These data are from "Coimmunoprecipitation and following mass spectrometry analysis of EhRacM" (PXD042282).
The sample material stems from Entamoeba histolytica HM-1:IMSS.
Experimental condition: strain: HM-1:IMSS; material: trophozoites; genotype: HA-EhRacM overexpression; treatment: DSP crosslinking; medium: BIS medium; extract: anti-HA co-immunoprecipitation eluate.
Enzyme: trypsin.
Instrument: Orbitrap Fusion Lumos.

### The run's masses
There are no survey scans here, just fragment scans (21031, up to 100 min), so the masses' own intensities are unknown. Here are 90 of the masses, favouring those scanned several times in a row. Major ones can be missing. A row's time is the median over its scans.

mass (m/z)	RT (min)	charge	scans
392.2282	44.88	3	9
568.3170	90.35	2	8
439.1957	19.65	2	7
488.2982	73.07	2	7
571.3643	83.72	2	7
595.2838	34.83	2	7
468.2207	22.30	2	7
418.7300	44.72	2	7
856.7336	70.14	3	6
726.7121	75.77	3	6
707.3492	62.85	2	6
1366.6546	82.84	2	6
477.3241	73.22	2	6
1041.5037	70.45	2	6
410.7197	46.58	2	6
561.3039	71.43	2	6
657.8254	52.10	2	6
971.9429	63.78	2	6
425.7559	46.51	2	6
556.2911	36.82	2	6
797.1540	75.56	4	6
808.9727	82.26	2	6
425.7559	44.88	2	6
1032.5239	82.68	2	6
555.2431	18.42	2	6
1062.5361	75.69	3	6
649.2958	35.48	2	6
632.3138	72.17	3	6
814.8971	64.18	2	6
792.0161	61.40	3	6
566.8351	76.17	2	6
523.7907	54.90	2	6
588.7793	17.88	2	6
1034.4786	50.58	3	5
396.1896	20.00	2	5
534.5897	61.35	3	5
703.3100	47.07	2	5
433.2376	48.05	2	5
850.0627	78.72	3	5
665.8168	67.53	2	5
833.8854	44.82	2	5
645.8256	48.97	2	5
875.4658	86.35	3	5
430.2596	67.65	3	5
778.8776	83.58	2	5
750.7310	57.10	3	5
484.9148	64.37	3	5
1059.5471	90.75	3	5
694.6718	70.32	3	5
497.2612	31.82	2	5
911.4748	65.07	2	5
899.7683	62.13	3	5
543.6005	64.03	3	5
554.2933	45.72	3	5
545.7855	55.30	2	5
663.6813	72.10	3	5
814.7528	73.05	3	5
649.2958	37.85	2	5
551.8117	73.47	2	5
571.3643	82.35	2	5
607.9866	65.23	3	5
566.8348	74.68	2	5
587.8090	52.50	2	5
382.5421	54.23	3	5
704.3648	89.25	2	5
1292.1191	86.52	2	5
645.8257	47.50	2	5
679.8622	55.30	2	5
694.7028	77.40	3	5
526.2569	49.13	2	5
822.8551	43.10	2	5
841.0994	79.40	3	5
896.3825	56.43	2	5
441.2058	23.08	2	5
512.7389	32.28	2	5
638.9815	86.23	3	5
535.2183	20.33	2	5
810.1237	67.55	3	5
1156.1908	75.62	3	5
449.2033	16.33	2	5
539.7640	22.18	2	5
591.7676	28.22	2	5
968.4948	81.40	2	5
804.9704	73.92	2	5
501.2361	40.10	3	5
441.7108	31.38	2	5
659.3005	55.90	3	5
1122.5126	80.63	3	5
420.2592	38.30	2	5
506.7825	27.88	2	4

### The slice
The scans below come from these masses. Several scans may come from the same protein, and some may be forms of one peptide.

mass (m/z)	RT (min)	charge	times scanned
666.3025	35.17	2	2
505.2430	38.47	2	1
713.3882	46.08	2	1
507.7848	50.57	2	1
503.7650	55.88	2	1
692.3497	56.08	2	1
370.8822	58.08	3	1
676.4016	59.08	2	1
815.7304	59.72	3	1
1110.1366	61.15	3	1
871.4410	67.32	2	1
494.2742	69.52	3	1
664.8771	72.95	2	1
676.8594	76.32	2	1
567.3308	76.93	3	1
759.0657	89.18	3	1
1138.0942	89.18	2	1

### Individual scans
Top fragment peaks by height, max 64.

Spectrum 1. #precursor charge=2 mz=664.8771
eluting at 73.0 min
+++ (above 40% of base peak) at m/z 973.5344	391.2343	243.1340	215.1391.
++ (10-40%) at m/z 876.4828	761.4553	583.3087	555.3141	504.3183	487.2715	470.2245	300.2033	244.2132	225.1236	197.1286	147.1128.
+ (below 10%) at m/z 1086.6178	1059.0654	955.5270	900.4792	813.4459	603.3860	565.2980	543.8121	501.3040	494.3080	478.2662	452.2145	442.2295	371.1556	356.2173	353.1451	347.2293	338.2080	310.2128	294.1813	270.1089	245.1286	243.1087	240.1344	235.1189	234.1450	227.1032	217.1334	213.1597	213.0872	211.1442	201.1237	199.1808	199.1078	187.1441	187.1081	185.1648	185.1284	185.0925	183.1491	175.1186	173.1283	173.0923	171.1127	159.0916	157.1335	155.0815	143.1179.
Suggested sequence: EIIPDGTVLPFK (99%)
Source protein: Acyl-CoA synthetase, putative (EHI_010560, C4LYU3)
Peak annotations:
- y1, 147.1128
- y2, 294.1813
- y3, 391.2343
- y4, 504.3183
- y5, 603.3860
- y7, 761.4553
- y8, 876.4828
- y9, 973.5344
- y9(2+), 487.2715
- y10, 1086.6178
- y10(2+), 543.8121
- b2, 243.1340
- b3, 356.2173
- y9-H2O, 955.5270
- y9-H2O(2+), 478.2662
- b2-H2O, 225.1236
- b3-H2O, 338.2080
- a2, 215.1391
- internal TV-CO, 173.1283
- internal IP-CO, 183.1491
- internal PD-CO, 185.0925
- internal VL-CO, 185.1648
- internal TV, 201.1237
- internal IP, 211.1442
- internal PD, 213.0872
- internal VL, 213.1597
- internal PF-CO, 217.1334
- internal PF, 245.1286
- internal PDG, 270.1089
- internal VLP, 310.2128
- internal PDGT, 371.1556
- internal PDGTV, 470.2245
- internal PDGTVL, 583.3087

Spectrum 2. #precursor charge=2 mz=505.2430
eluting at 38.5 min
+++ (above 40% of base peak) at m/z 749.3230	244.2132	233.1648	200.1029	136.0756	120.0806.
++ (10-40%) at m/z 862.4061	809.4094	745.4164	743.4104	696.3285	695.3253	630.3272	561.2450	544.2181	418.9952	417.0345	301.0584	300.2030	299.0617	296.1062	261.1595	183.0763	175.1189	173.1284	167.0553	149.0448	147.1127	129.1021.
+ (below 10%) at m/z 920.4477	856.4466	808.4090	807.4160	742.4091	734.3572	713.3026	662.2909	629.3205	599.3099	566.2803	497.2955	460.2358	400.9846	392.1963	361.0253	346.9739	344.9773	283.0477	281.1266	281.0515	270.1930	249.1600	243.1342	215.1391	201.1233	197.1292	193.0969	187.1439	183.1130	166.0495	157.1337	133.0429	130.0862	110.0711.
Suggested sequence: FLSTPC[Carbamidomethyl]ER (99%)
Source protein: Acyl-CoA synthetase, putative (EHI_010560, C4LYU3)
Peak annotations:
- y1, 175.1189
- y4, 561.2450
- y4(2+), 281.1266
- y5, 662.2909
- y6, 749.3230
- y7, 862.4061
- b2, 261.1595
- y4-NH3, 544.2181
- a2, 233.1648
- imm(F), 120.0806
- imm(C(cam)), 133.0429

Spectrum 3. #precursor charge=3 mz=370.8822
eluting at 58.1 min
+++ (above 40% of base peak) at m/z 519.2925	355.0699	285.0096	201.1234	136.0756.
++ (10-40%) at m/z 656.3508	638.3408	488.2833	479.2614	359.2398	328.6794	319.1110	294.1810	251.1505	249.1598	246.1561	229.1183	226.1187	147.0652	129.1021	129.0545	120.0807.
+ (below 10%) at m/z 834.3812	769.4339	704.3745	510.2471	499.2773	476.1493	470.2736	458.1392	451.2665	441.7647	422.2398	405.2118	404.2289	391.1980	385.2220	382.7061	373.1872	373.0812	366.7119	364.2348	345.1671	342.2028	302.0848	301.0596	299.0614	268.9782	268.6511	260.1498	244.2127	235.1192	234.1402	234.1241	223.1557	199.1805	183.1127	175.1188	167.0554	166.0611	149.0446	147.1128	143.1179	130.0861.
Suggested sequence: LDLIHPQFK (99%)
Source protein: Acyl-CoA synthetase, putative (EHI_010560, C4LYU3)
Peak annotations:
- y1, 147.1128
- y2, 294.1810
- y3, 422.2398
- y4, 519.2925
- y4(2+), 260.1498
- y5, 656.3508
- y5(2+), 328.6794
- y6, 769.4339
- y6(2+), 385.2220
- y7(2+), 441.7647
- y8(2+), 499.2773
- b2, 229.1183
- b3, 342.2028
- y1-H2O, 129.1021
- y1-NH3, 130.0861
- y3-H2O, 404.2289
- y3-NH3, 405.2118
- a2, 201.1234
- internal LIH, 364.2348
- internal PQF, 373.1872
- internal DLIH, 479.2614
- internal HPQF, 510.2471
- imm(F), 120.0807

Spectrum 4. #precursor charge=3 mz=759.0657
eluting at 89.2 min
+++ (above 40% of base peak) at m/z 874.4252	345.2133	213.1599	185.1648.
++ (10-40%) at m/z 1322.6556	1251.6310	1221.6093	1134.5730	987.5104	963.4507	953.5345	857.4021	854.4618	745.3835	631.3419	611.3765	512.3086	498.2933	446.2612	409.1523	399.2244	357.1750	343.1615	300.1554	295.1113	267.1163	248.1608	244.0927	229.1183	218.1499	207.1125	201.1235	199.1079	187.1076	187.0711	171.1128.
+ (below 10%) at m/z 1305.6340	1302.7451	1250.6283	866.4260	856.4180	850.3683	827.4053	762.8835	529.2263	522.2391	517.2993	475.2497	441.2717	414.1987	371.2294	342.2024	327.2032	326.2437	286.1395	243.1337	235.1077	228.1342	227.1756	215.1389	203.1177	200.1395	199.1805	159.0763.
Suggested sequence: VLLDAVQDVTSFLENNATPTK (99%)
Source protein: Endoplasmic reticulum chaperone BIP (EHI_199590, C4M770)
Peak annotations:
- y2, 248.1608
- y3, 345.2133
- y4, 446.2612
- y5, 517.2993
- y6, 631.3419
- y7, 745.3835
- y8, 874.4252
- y9, 987.5104
- y10, 1134.5730
- y11, 1221.6093
- y12, 1322.6556
- b2, 213.1599
- b3, 326.2437
- b4, 441.2717
- b5, 512.3086
- b6, 611.3765
- b8, 854.4618
- b9, 953.5345
- y3-H2O, 327.2032
- y8-H2O, 856.4180
- y8-NH3, 857.4021
- y12-NH3, 1305.6340
- a2, 185.1648
- internal DA-CO, 159.0763
- internal AV, 171.1128
- internal DA, 187.0711
- internal TP, 199.1079
- internal LL-CO, 199.1805
- internal VQ-CO, 200.1395
- internal VT, 201.1235
- internal SF-CO, 207.1125
- internal LE-CO, 215.1389
- internal LL, 227.1756
- internal VQ, 228.1342
- internal LD, 229.1183
- internal SF, 235.1077
- internal LE, 243.1337
- internal QD, 244.0927
- internal DAV, 286.1395
- internal LDA, 300.1554
- internal LLD, 342.2024
- internal VQD, 343.1615
- internal LEN, 357.1750
- internal LDAV, 399.2244
- internal DAVQ, 414.1987
Probable second peptide in the scan: M[Oxidation]FNIVESSVGDVLKEFEDAK, 3+, precursor 758.37. Ions: y2 218.1499, b2 295.1113, b3 409.1523, b4 522.2391, y7 866.4260, y11 1250.6283

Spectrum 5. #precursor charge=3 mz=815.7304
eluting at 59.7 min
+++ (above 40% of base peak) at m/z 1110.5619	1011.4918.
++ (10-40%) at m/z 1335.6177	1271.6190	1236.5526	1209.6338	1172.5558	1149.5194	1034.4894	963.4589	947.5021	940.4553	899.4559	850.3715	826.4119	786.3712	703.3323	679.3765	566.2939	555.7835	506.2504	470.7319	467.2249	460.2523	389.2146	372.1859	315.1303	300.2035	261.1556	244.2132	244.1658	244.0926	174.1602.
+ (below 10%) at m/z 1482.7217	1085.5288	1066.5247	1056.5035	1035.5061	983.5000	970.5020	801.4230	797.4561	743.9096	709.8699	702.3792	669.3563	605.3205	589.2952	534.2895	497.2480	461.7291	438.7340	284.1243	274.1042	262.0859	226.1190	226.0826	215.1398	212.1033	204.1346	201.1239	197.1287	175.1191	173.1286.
Suggested sequence: TVEHVIM[Oxidation]GGAVVSDALM[Oxidation]NEAQNK (99%)
Source protein: Acyl-CoA synthetase, putative (EHI_010560, C4LYU3)
Peak annotations:
- y2, 261.1556
- y3, 389.2146
- y4, 460.2523
- y5, 589.2952
- y6, 703.3323
- y7, 850.3715
- y8, 963.4589
- y9, 1034.4894
- y10, 1149.5194
- y11, 1236.5526
- y12, 1335.6177
- b2, 201.1239
- b4, 467.2249
- b5, 566.2939
- b6, 679.3765
- b7, 826.4119
- b9, 940.4553
- b9(2+), 470.7319
- b10, 1011.4918
- b10(2+), 506.2504
- b11, 1110.5619
- b11(2+), 555.7835
- b12, 1209.6338
- b12(2+), 605.3205
- b15, 1482.7217
- y3-NH3, 372.1859
- y7-CH4SO, 786.3712
- y8-CH4SO, 899.4559
- y10-CH4SO, 1085.5288
- y11-CH4SO, 1172.5558
- y12-CH4SO, 1271.6190
- b9-H2O(2+), 461.7291
- b10-H2O(2+), 497.2480
- a2, 173.1286
- a10, 983.5000
- internal NE-H2O, 226.0826
- internal NE, 244.0926
- internal M[Oxidation]N, 262.0859
- internal SDA, 274.1042
- internal NEA, 315.1303

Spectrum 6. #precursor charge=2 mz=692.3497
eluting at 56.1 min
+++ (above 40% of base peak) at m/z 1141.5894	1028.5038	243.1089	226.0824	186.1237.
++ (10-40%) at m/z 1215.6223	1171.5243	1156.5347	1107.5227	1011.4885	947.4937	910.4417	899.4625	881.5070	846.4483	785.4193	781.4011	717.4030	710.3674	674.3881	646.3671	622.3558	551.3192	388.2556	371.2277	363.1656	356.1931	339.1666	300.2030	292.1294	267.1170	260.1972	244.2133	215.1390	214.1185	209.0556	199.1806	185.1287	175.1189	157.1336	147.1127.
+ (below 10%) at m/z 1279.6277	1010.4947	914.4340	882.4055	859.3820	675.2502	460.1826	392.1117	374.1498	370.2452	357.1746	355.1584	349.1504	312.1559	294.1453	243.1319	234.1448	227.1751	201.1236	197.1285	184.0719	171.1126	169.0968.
Suggested sequence: NQLENYAYQIK (99%)
Source protein: Endoplasmic reticulum chaperone BIP (EHI_199590, C4M770)
Peak annotations:
- y1, 147.1127
- y2, 260.1972
- y3, 388.2556
- y4, 551.3192
- y5, 622.3558
- y6, 785.4193
- y7, 899.4625
- y8, 1028.5038
- y9, 1141.5894
- b2, 243.1089
- b3, 356.1931
- y3-H2O, 370.2452
- y3-NH3, 371.2277
- y8-H2O, 1010.4947
- b2-NH3, 226.0824
- b3-NH3, 339.1666
- internal LE-CO, 215.1390
- internal LE, 243.1319
- internal YQ, 292.1294
- internal NYA, 349.1504
- internal LEN, 357.1746
- internal AYQ, 363.1656

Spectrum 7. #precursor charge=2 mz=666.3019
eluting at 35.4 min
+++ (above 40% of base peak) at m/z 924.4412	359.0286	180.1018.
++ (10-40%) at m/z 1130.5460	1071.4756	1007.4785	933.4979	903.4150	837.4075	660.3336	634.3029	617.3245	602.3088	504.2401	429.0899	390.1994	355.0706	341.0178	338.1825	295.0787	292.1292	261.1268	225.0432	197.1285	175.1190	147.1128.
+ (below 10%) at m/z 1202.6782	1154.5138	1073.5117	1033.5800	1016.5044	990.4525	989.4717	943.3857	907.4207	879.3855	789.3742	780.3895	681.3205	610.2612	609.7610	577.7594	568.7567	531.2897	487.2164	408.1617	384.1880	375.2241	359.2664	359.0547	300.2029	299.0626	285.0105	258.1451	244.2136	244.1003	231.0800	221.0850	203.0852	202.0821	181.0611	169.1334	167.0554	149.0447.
Suggested sequence: IM[Oxidation]M[Oxidation]SGYLNNEK (99%)
Source protein: Acyl-CoA synthetase, putative (EHI_010560, C4LYU3)
Peak annotations:
- y1, 147.1128
- y3, 390.1994
- y4, 504.2401
- y5, 617.3245
- y6, 780.3895
- y7, 837.4075
- y8, 924.4412
- y9, 1071.4756
- y10(2+), 609.7610
- b2, 261.1268
- b3, 408.1617
- y2-H2O, 258.1451
- y4-NH3, 487.2164
- y8-NH3, 907.4207
- y9-CH4SO, 1007.4785
- y10-CH4SO, 1154.5138
- y10-CH4SO(2+), 577.7594
- b2-CH4SO, 197.1285
- precursor-CH4SO(2+), 634.3029
- y10(2+)+i, 610.2612

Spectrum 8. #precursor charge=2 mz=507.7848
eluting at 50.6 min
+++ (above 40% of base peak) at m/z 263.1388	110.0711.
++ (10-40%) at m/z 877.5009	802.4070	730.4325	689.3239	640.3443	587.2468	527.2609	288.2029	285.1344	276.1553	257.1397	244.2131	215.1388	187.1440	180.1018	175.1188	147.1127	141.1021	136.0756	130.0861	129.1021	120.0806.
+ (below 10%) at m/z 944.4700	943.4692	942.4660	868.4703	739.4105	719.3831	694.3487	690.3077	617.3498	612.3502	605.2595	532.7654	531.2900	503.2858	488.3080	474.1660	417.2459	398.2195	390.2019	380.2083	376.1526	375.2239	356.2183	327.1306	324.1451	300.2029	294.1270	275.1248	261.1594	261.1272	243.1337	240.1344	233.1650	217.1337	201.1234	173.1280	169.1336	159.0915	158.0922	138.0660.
Suggested sequence: HFLEIVEK (99%)
Source protein: Acyl-CoA synthetase, putative (EHI_010560, C4LYU3)
Peak annotations:
- y1, 147.1127
- y2, 276.1553
- y3, 375.2239
- y4, 488.3080
- y5, 617.3498
- y6, 730.4325
- y7, 877.5009
- b2, 285.1344
- b3, 398.2195
- b4, 527.2609
- b5, 640.3443
- b6, 739.4105
- y1-H2O, 129.1021
- y1-NH3, 130.0861
- b3-H2O, 380.2083
- a2, 257.1397
- a5, 612.3502
- internal LE-CO, 215.1388
- internal FL-CO, 233.1650
- internal LE, 243.1337
- internal FL, 261.1594
- internal LEI, 356.2183
- internal FLE, 390.2019
- internal FLEI, 503.2858
- imm(H), 110.0711
- imm(F), 120.0806

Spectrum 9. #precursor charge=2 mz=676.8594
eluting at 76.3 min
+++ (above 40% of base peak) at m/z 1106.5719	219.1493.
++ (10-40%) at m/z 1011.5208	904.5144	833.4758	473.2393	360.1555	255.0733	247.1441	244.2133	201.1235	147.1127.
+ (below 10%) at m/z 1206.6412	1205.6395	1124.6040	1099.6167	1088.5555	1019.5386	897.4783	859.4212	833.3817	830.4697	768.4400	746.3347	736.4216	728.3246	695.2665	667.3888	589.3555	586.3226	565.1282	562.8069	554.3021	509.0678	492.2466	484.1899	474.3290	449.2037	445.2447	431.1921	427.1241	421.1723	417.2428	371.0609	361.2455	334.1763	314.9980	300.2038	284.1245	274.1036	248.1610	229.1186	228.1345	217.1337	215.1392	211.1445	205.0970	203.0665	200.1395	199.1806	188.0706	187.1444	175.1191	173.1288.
Suggested sequence: FVSDAPFDLLTK (99%)
Source protein: Acyl-CoA synthetase, putative (EHI_010560, C4LYU3)
Peak annotations:
- y1, 147.1127
- y2, 248.1610
- y3, 361.2455
- y4, 474.3290
- y5, 589.3555
- y6, 736.4216
- y7, 833.4758
- y7(2+), 417.2428
- y8, 904.5144
- y9, 1019.5386
- y10, 1106.5719
- y11, 1205.6395
- b2, 247.1441
- b3, 334.1763
- b4, 449.2037
- y10-H2O, 1088.5555
- b4-H2O, 431.1921
- a2, 219.1493
- internal LT-CO, 187.1444
- internal DL-CO, 201.1235
- internal SD, 203.0665
- internal LT, 215.1392
- internal DL, 229.1186
- internal SDA, 274.1036
- internal DAP, 284.1245
- internal PFD, 360.1555
- internal PFDL, 473.2393
- internal PFDLL, 586.3226
- y11+i, 1206.6412

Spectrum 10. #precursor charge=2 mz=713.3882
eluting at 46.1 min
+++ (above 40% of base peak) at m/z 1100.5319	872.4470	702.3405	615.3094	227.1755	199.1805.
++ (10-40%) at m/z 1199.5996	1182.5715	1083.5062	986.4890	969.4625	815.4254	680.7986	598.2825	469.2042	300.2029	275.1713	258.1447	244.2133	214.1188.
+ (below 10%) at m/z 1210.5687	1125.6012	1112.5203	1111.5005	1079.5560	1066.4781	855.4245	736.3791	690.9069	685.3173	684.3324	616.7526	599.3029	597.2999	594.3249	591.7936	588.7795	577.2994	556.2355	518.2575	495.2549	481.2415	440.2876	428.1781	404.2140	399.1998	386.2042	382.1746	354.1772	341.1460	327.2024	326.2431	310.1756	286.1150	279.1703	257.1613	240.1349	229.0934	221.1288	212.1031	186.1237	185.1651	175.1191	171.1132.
Suggested sequence: LLVNNGLSPNEQK (99%)
Source protein: Acyl-CoA synthetase, putative (EHI_010560, C4LYU3)
Peak annotations:
- y2, 275.1713
- y3, 404.2140
- y4, 518.2575
- y5, 615.3094
- y6, 702.3405
- y7, 815.4254
- y8, 872.4470
- y9, 986.4890
- y10, 1100.5319
- y11, 1199.5996
- b2, 227.1755
- b3, 326.2431
- b4, 440.2876
- y2-H2O, 257.1613
- y2-NH3, 258.1447
- y3-H2O, 386.2042
- y5-H2O, 597.2999
- y5-NH3, 598.2825
- y6-H2O, 684.3324
- y6-NH3, 685.3173
- y8-NH3, 855.4245
- y9-NH3, 969.4625
- y10-NH3, 1083.5062
- y11-NH3, 1182.5715
- y11-NH3(2+), 591.7936
- b6-NH3, 594.3249
- a2, 199.1805
- internal GL, 171.1132
- internal VN-CO, 186.1237
- internal PN, 212.1031
- internal VN, 214.1188
- internal NN, 229.0934
- internal NNG, 286.1150
- internal LVN, 327.2024
- internal PNE, 341.1460
- internal NNGL, 399.1998
- internal SPNE, 428.1781
- internal PNEQ, 469.2042

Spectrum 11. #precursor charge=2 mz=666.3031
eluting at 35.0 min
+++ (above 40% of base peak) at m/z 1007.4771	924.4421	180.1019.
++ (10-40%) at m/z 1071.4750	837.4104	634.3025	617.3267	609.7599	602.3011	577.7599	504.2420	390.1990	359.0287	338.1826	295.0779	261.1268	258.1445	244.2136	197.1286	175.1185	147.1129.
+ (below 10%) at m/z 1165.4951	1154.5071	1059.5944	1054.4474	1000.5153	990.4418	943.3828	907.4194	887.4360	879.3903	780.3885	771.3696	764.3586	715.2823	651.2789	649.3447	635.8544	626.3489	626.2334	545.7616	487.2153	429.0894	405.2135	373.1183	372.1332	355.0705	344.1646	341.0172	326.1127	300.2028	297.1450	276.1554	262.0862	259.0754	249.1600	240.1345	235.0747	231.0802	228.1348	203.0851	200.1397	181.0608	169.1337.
The same precursor as scan 7 and at about the same time. Recurring here: that scan's y3, y4, y5, y6, y7, y8, y9 and y10(2+).
Suggested sequence: IM[Oxidation]M[Oxidation]SGYLNNEK (99%)
Source protein: Acyl-CoA synthetase, putative (EHI_010560, C4LYU3)
Peak annotations:
- y1, 147.1129
- y2, 276.1554
- y3, 390.1990
- y4, 504.2420
- y5, 617.3267
- y6, 780.3885
- y7, 837.4104
- y8, 924.4421
- y9, 1071.4750
- y10(2+), 609.7599
- b2, 261.1268
- b6, 715.2823
- y2-H2O, 258.1445
- y4-NH3, 487.2153
- y8-NH3, 907.4194
- y9-CH4SO, 1007.4771
- y9-NH3, 1054.4474
- y10-CH4SO(2+), 577.7599
- b2-CH4SO, 197.1286
- b3-CH4SO, 344.1646
- b6-CH4SO, 651.2789
- precursor-CH4SO(2+), 634.3025

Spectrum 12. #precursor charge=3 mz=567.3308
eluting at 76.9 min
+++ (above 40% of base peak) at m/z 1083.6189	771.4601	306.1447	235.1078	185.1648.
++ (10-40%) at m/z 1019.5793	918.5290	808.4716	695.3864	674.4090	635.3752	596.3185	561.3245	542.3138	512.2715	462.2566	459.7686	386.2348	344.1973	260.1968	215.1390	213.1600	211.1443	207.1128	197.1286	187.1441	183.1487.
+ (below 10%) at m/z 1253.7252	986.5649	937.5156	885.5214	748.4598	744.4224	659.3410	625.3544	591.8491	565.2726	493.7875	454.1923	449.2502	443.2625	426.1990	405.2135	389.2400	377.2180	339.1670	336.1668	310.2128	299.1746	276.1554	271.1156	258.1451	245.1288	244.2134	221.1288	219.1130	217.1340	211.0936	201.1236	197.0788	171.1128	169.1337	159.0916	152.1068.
Suggested sequence: LVSFAVPTHIFVIEK (99%)
Source protein: Acyl-CoA synthetase, putative (EHI_010560, C4LYU3)
Peak annotations:
- y2, 276.1554
- y3, 389.2400
- y5, 635.3752
- y6, 748.4598
- y7, 885.5214
- y7(2+), 443.2625
- y8, 986.5649
- y8(2+), 493.7875
- y9, 1083.6189
- y9(2+), 542.3138
- y10(2+), 591.8491
- y11, 1253.7252
- y13(2+), 744.4224
- b2, 213.1600
- y2-H2O, 258.1451
- a2, 185.1648
- precursor-H2O(3+), 561.3245
- internal SFA, 306.1447
- internal PTH, 336.1668
- internal VSFA, 405.2135
- internal PTHI, 449.2502
- internal PTHIF, 596.3185
- internal PTHIFV, 695.3864
Probable second peptide in the scan: LTFPLVSDIK, 2+, precursor 566.83. Ions: b2 215.1390, y2 260.1968, y4 462.2566, y6 674.4090, y7 771.4601, y8 918.5290, y9 1019.5793

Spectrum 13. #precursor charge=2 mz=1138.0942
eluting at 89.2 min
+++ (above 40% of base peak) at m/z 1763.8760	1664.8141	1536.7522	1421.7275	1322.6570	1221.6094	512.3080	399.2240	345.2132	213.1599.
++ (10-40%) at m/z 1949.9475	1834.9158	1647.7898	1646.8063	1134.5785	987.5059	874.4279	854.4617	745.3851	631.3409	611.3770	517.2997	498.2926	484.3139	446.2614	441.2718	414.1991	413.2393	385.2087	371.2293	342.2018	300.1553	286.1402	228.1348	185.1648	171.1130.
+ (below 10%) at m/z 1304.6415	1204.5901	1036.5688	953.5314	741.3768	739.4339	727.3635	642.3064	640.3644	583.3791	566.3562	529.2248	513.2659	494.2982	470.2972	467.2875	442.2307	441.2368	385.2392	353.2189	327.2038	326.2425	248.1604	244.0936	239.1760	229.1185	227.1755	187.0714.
The same neutral mass as scan 4, in a different charge state and at about the same time. Shared peaks include that scan's y5, y6, y7, y8, y9, y10, y11 and y12.
Suggested sequence: VLLDAVQDVTSFLENNATPTK (99%)
Source protein: Endoplasmic reticulum chaperone BIP (EHI_199590, C4M770)
Peak annotations:
- y2, 248.1604
- y3, 345.2132
- y4, 446.2614
- y5, 517.2997
- y6, 631.3409
- y7, 745.3851
- y8, 874.4279
- y9, 987.5059
- y10, 1134.5785
- y11, 1221.6094
- y12, 1322.6570
- y13, 1421.7275
- y14, 1536.7522
- y15, 1664.8141
- y16, 1763.8760
- y17, 1834.9158
- y18, 1949.9475
- b2, 213.1599
- b3, 326.2425
- b4, 441.2718
- b5, 512.3080
- b6, 611.3770
- b7, 739.4339
- b8, 854.4617
- b9, 953.5314
- y3-H2O, 327.2038
- y11-NH3, 1204.5901
- y12-H2O, 1304.6415
- y15-H2O, 1646.8063
- y15-NH3, 1647.7898
- b5-H2O, 494.2982
- b10-H2O, 1036.5688
- a2, 185.1648
- a5, 484.3139
- a6, 583.3791
- internal AV, 171.1130
- internal DA, 187.0714
- internal LL, 227.1755
- internal VQ, 228.1348
- internal LD, 229.1185
- internal QD, 244.0936
- internal DAV, 286.1402
- internal LDA, 300.1553
- internal LLD, 342.2018
- internal LDAV, 399.2240
- internal LLDA, 413.2393
- internal DAVQ, 414.1991
- internal VQDV, 442.2307

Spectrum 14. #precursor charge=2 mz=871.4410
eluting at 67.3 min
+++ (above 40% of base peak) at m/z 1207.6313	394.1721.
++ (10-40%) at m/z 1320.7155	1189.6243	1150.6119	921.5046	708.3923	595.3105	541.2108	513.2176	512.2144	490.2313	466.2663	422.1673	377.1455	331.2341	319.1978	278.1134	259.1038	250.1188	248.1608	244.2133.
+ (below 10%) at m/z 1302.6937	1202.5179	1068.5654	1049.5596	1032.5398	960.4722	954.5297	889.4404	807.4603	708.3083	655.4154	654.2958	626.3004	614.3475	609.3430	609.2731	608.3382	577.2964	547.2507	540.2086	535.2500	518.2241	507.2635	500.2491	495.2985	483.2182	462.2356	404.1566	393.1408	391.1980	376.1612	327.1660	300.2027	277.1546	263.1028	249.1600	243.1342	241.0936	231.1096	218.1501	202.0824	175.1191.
Suggested sequence: GSNYIGTQNVIEFATK (99%)
Source protein: Acyl-CoA synthetase, putative (EHI_010560, C4LYU3)
Peak annotations:
- y2, 248.1608
- y3, 319.1978
- y4, 466.2663
- y5, 595.3105
- y6, 708.3923
- y7, 807.4603
- y8, 921.5046
- y9, 1049.5596
- y10, 1150.6119
- y11, 1207.6313
- y12, 1320.7155
- b3, 259.1038
- b4, 422.1673
- b5, 535.2500
- y5-H2O, 577.2964
- y9-NH3, 1032.5398
- y11-H2O, 1189.6243
- b3-H2O, 241.0936
- b4-H2O, 404.1566
- b5-NH3, 518.2241
- a3, 231.1096
- a4, 394.1721
- internal SN, 202.0824
- internal IE, 243.1342
- internal YI-CO, 249.1600
- internal NY-CO, 250.1188
- internal YI, 277.1546
- internal NY, 278.1134
- internal NYI, 391.1980

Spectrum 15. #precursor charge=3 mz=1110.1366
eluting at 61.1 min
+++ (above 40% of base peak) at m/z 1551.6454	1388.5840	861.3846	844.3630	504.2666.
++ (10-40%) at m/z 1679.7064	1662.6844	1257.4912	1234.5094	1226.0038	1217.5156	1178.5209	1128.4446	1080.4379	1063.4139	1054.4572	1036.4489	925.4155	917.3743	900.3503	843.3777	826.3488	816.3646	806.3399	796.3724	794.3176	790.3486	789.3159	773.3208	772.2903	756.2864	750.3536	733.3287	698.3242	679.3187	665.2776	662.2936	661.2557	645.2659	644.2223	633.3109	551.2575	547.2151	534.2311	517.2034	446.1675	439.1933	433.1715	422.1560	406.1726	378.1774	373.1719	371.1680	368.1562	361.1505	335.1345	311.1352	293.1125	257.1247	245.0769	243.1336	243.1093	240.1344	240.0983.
Suggested sequence: YGGGAQQQAPGYDNNQQYGNYEEYEKDEL (99%)
Source protein: Endoplasmic reticulum chaperone BIP (EHI_199590, C4M770)
Peak annotations:
- y4, 504.2666
- y5, 633.3109
- y6, 796.3724
- y7, 925.4155
- y8, 1054.4572
- y9, 1217.5156
- y11, 1388.5840
- y12, 1551.6454
- y13, 1679.7064
- y20(2+), 1234.5094
- b4, 335.1345
- b5, 406.1726
- b6, 534.2311
- b7, 662.2936
- b8, 790.3486
- b9, 861.3846
- b12, 1178.5209
- y2-H2O, 243.1336
- y8-H2O, 1036.4489
- y13-NH3, 1662.6844
- y20-NH3(2+), 1226.0038
- b6-NH3, 517.2034
- b7-NH3, 645.2659
- b8-NH3, 773.3208
- b9-H2O, 843.3777
- b9-NH3, 844.3630
- a5, 378.1774
- internal NQ, 243.1093
- internal DE, 245.0769
- internal QQ, 257.1247
- internal YE, 293.1125
- internal NQQ, 371.1680
- internal EKD, 373.1719
- internal YEE, 422.1560
- internal PGYD, 433.1715
- internal PGYDN, 547.2151
- internal PGYDNN, 661.2557

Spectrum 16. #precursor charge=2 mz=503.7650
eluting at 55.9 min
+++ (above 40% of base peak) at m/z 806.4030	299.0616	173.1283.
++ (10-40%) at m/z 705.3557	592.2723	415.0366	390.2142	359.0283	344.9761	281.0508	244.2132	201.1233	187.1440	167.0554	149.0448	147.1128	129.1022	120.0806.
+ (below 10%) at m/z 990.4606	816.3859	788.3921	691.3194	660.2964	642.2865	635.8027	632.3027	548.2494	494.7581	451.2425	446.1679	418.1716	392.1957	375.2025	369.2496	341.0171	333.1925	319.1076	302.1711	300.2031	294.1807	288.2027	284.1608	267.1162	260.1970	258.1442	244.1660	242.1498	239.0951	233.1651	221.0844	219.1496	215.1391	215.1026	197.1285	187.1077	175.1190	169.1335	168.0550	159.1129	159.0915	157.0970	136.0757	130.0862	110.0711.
Suggested sequence: SLTISDGWK (99%)
Source protein: Acyl-CoA synthetase, putative (EHI_010560, C4LYU3)
Peak annotations:
- y1, 147.1128
- y2, 333.1925
- y3, 390.2142
- y5, 592.2723
- y6, 705.3557
- y7, 806.4030
- b2, 201.1233
- b3, 302.1711
- y1-H2O, 129.1022
- y1-NH3, 130.0862
- y7-H2O, 788.3921
- y8-H2O(2+), 451.2425
- b3-H2O, 284.1608
- a2, 173.1283
- precursor-H2O(2+), 494.7581
- internal LT-CO, 187.1440
- internal LT-H2O, 197.1285
- internal LT, 215.1391
- internal SDGW, 446.1679
- imm(W), 159.0915

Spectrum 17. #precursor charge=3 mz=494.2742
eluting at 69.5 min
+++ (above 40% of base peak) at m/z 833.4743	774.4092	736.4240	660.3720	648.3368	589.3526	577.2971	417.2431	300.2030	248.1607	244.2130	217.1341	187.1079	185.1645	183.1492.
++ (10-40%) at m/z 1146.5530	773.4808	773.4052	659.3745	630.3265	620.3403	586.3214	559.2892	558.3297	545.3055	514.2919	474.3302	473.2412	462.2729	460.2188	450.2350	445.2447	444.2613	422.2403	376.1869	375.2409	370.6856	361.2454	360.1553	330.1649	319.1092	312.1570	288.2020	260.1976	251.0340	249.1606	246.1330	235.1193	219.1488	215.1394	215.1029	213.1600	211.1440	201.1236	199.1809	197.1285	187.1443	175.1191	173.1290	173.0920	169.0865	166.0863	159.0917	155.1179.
Against scan 9, the neutral mass is about 128.10 Da heavier. Recurring here: scan 9's y2, y3, y4, y5, y6, y7 and y7(2+). Moved by the same mass: that scan's b2 to 375.2409 (b3 here), b3 to 462.2729 (b4 here), b4 to 577.2971 (b5 here).
Suggested sequence: KFVSDAPFDLLTK (99%)
Source protein: Acyl-CoA synthetase, putative (EHI_010560, C4LYU3)
Peak annotations:
- y2, 248.1607
- y3, 361.2454
- y4, 474.3302
- y5, 589.3526
- y6, 736.4240
- y7, 833.4743
- y7(2+), 417.2431
- b3, 375.2409
- b4, 462.2729
- b5, 577.2971
- b6, 648.3368
- b4-H2O, 444.2613
- b4-NH3, 445.2447
- b5-H2O, 559.2892
- b6-H2O, 630.3265
- a6, 620.3403
- internal PFD, 360.1553
- internal FDL, 376.1869
- internal PFDL, 473.2412
- internal PFDLL, 586.3214

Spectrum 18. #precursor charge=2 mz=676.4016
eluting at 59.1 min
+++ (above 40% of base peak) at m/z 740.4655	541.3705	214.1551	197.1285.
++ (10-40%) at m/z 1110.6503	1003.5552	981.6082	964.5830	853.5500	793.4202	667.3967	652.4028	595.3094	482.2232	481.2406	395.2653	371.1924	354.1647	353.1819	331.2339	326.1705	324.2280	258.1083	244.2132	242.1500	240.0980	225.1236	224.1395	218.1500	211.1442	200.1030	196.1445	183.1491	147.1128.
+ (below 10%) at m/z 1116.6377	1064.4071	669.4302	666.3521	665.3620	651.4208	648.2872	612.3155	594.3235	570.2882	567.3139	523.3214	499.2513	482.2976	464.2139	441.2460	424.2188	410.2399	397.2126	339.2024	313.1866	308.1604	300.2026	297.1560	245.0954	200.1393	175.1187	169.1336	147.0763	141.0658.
Suggested sequence: QLEQIAQPILAK (99%)
Source protein: Endoplasmic reticulum chaperone BIP (EHI_199590, C4M770)
Peak annotations:
- y1, 147.1128
- y2, 218.1500
- y3, 331.2339
- y5, 541.3705
- y6, 669.4302
- y7, 740.4655
- y8, 853.5500
- y9, 981.6082
- y10, 1110.6503
- b2, 242.1500
- b3, 371.1924
- b4, 499.2513
- y2-H2O, 200.1393
- y6-NH3, 652.4028
- y9-NH3, 964.5830
- b2-H2O, 224.1395
- b2-NH3, 225.1236
- b3-H2O, 353.1819
- b3-NH3, 354.1647
- b4-H2O, 481.2406
- b4-NH3, 482.2232
- b5-H2O, 594.3235
- b5-NH3, 595.3094
- b6-H2O, 665.3620
- b6-NH3, 666.3521
- b7-H2O, 793.4202
- b9-H2O, 1003.5552
- b10-H2O, 1116.6377
- a2, 214.1551
- precursor-H2O(2+), 667.3967
- internal PI-CO, 183.1491
- internal AQ, 200.1030
- internal PI, 211.1442
- internal EQ-H2O, 240.0980
- internal EQ, 258.1083
- internal AQP, 297.1560
- internal QIA, 313.1866
- internal PIL, 324.2280
- internal QPI, 339.2024
- internal PILA, 395.2653
- internal IAQP, 410.2399
- internal QIAQ, 441.2460

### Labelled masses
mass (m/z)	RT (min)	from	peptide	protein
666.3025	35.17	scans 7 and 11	IM[Oxidation]M[Oxidation]SGYLNNEK	Acyl-CoA synthetase, putative (C4LYU3)
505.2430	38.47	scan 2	FLSTPC[Carbamidomethyl]ER	Acyl-CoA synthetase, putative (C4LYU3)
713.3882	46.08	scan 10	LLVNNGLSPNEQK	Acyl-CoA synthetase, putative (C4LYU3)
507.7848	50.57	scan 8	HFLEIVEK	Acyl-CoA synthetase, putative (C4LYU3)
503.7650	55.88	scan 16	SLTISDGWK	Acyl-CoA synthetase, putative (C4LYU3)
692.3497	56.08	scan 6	NQLENYAYQIK	Endoplasmic reticulum chaperone BIP (C4M770)
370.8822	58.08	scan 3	LDLIHPQFK	Acyl-CoA synthetase, putative (C4LYU3)
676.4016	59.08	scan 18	QLEQIAQPILAK	Endoplasmic reticulum chaperone BIP (C4M770)
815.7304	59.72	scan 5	TVEHVIM[Oxidation]GGAVVSDALM[Oxidation]NEAQNK	Acyl-CoA synthetase, putative (C4LYU3)
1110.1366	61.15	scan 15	YGGGAQQQAPGYDNNQQYGNYEEYEKDEL	Endoplasmic reticulum chaperone BIP (C4M770)
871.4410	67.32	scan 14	GSNYIGTQNVIEFATK	Acyl-CoA synthetase, putative (C4LYU3)
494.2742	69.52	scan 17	KFVSDAPFDLLTK	Acyl-CoA synthetase, putative (C4LYU3)
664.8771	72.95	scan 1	EIIPDGTVLPFK	Acyl-CoA synthetase, putative (C4LYU3)
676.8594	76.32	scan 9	FVSDAPFDLLTK	Acyl-CoA synthetase, putative (C4LYU3)
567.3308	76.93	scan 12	LVSFAVPTHIFVIEK	Acyl-CoA synthetase, putative (C4LYU3)
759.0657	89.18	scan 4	VLLDAVQDVTSFLENNATPTK	Endoplasmic reticulum chaperone BIP (C4M770)
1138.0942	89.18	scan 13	VLLDAVQDVTSFLENNATPTK	Endoplasmic reticulum chaperone BIP (C4M770)

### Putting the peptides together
- Scans 1, 2, 3, 5, 7, 8, 9, 10, 11, 12, 14, 16 and 17: 12 peptides of Acyl-CoA synthetase, putative (EHI_010560, C4LYU3). These scans cover residues 24-31, 164-171, 300-322, 382-392, 490-504, 589-601, 617-625, 679-687, 752-767, 788-799 and 853-865 of its 1000 residues.
- Scans 4, 6, 13, 15 and 18: 4 peptides of Endoplasmic reticulum chaperone BIP (EHI_199590, C4M770). These scans cover residues 562-572, 592-612 and 621-661 of its 661 residues.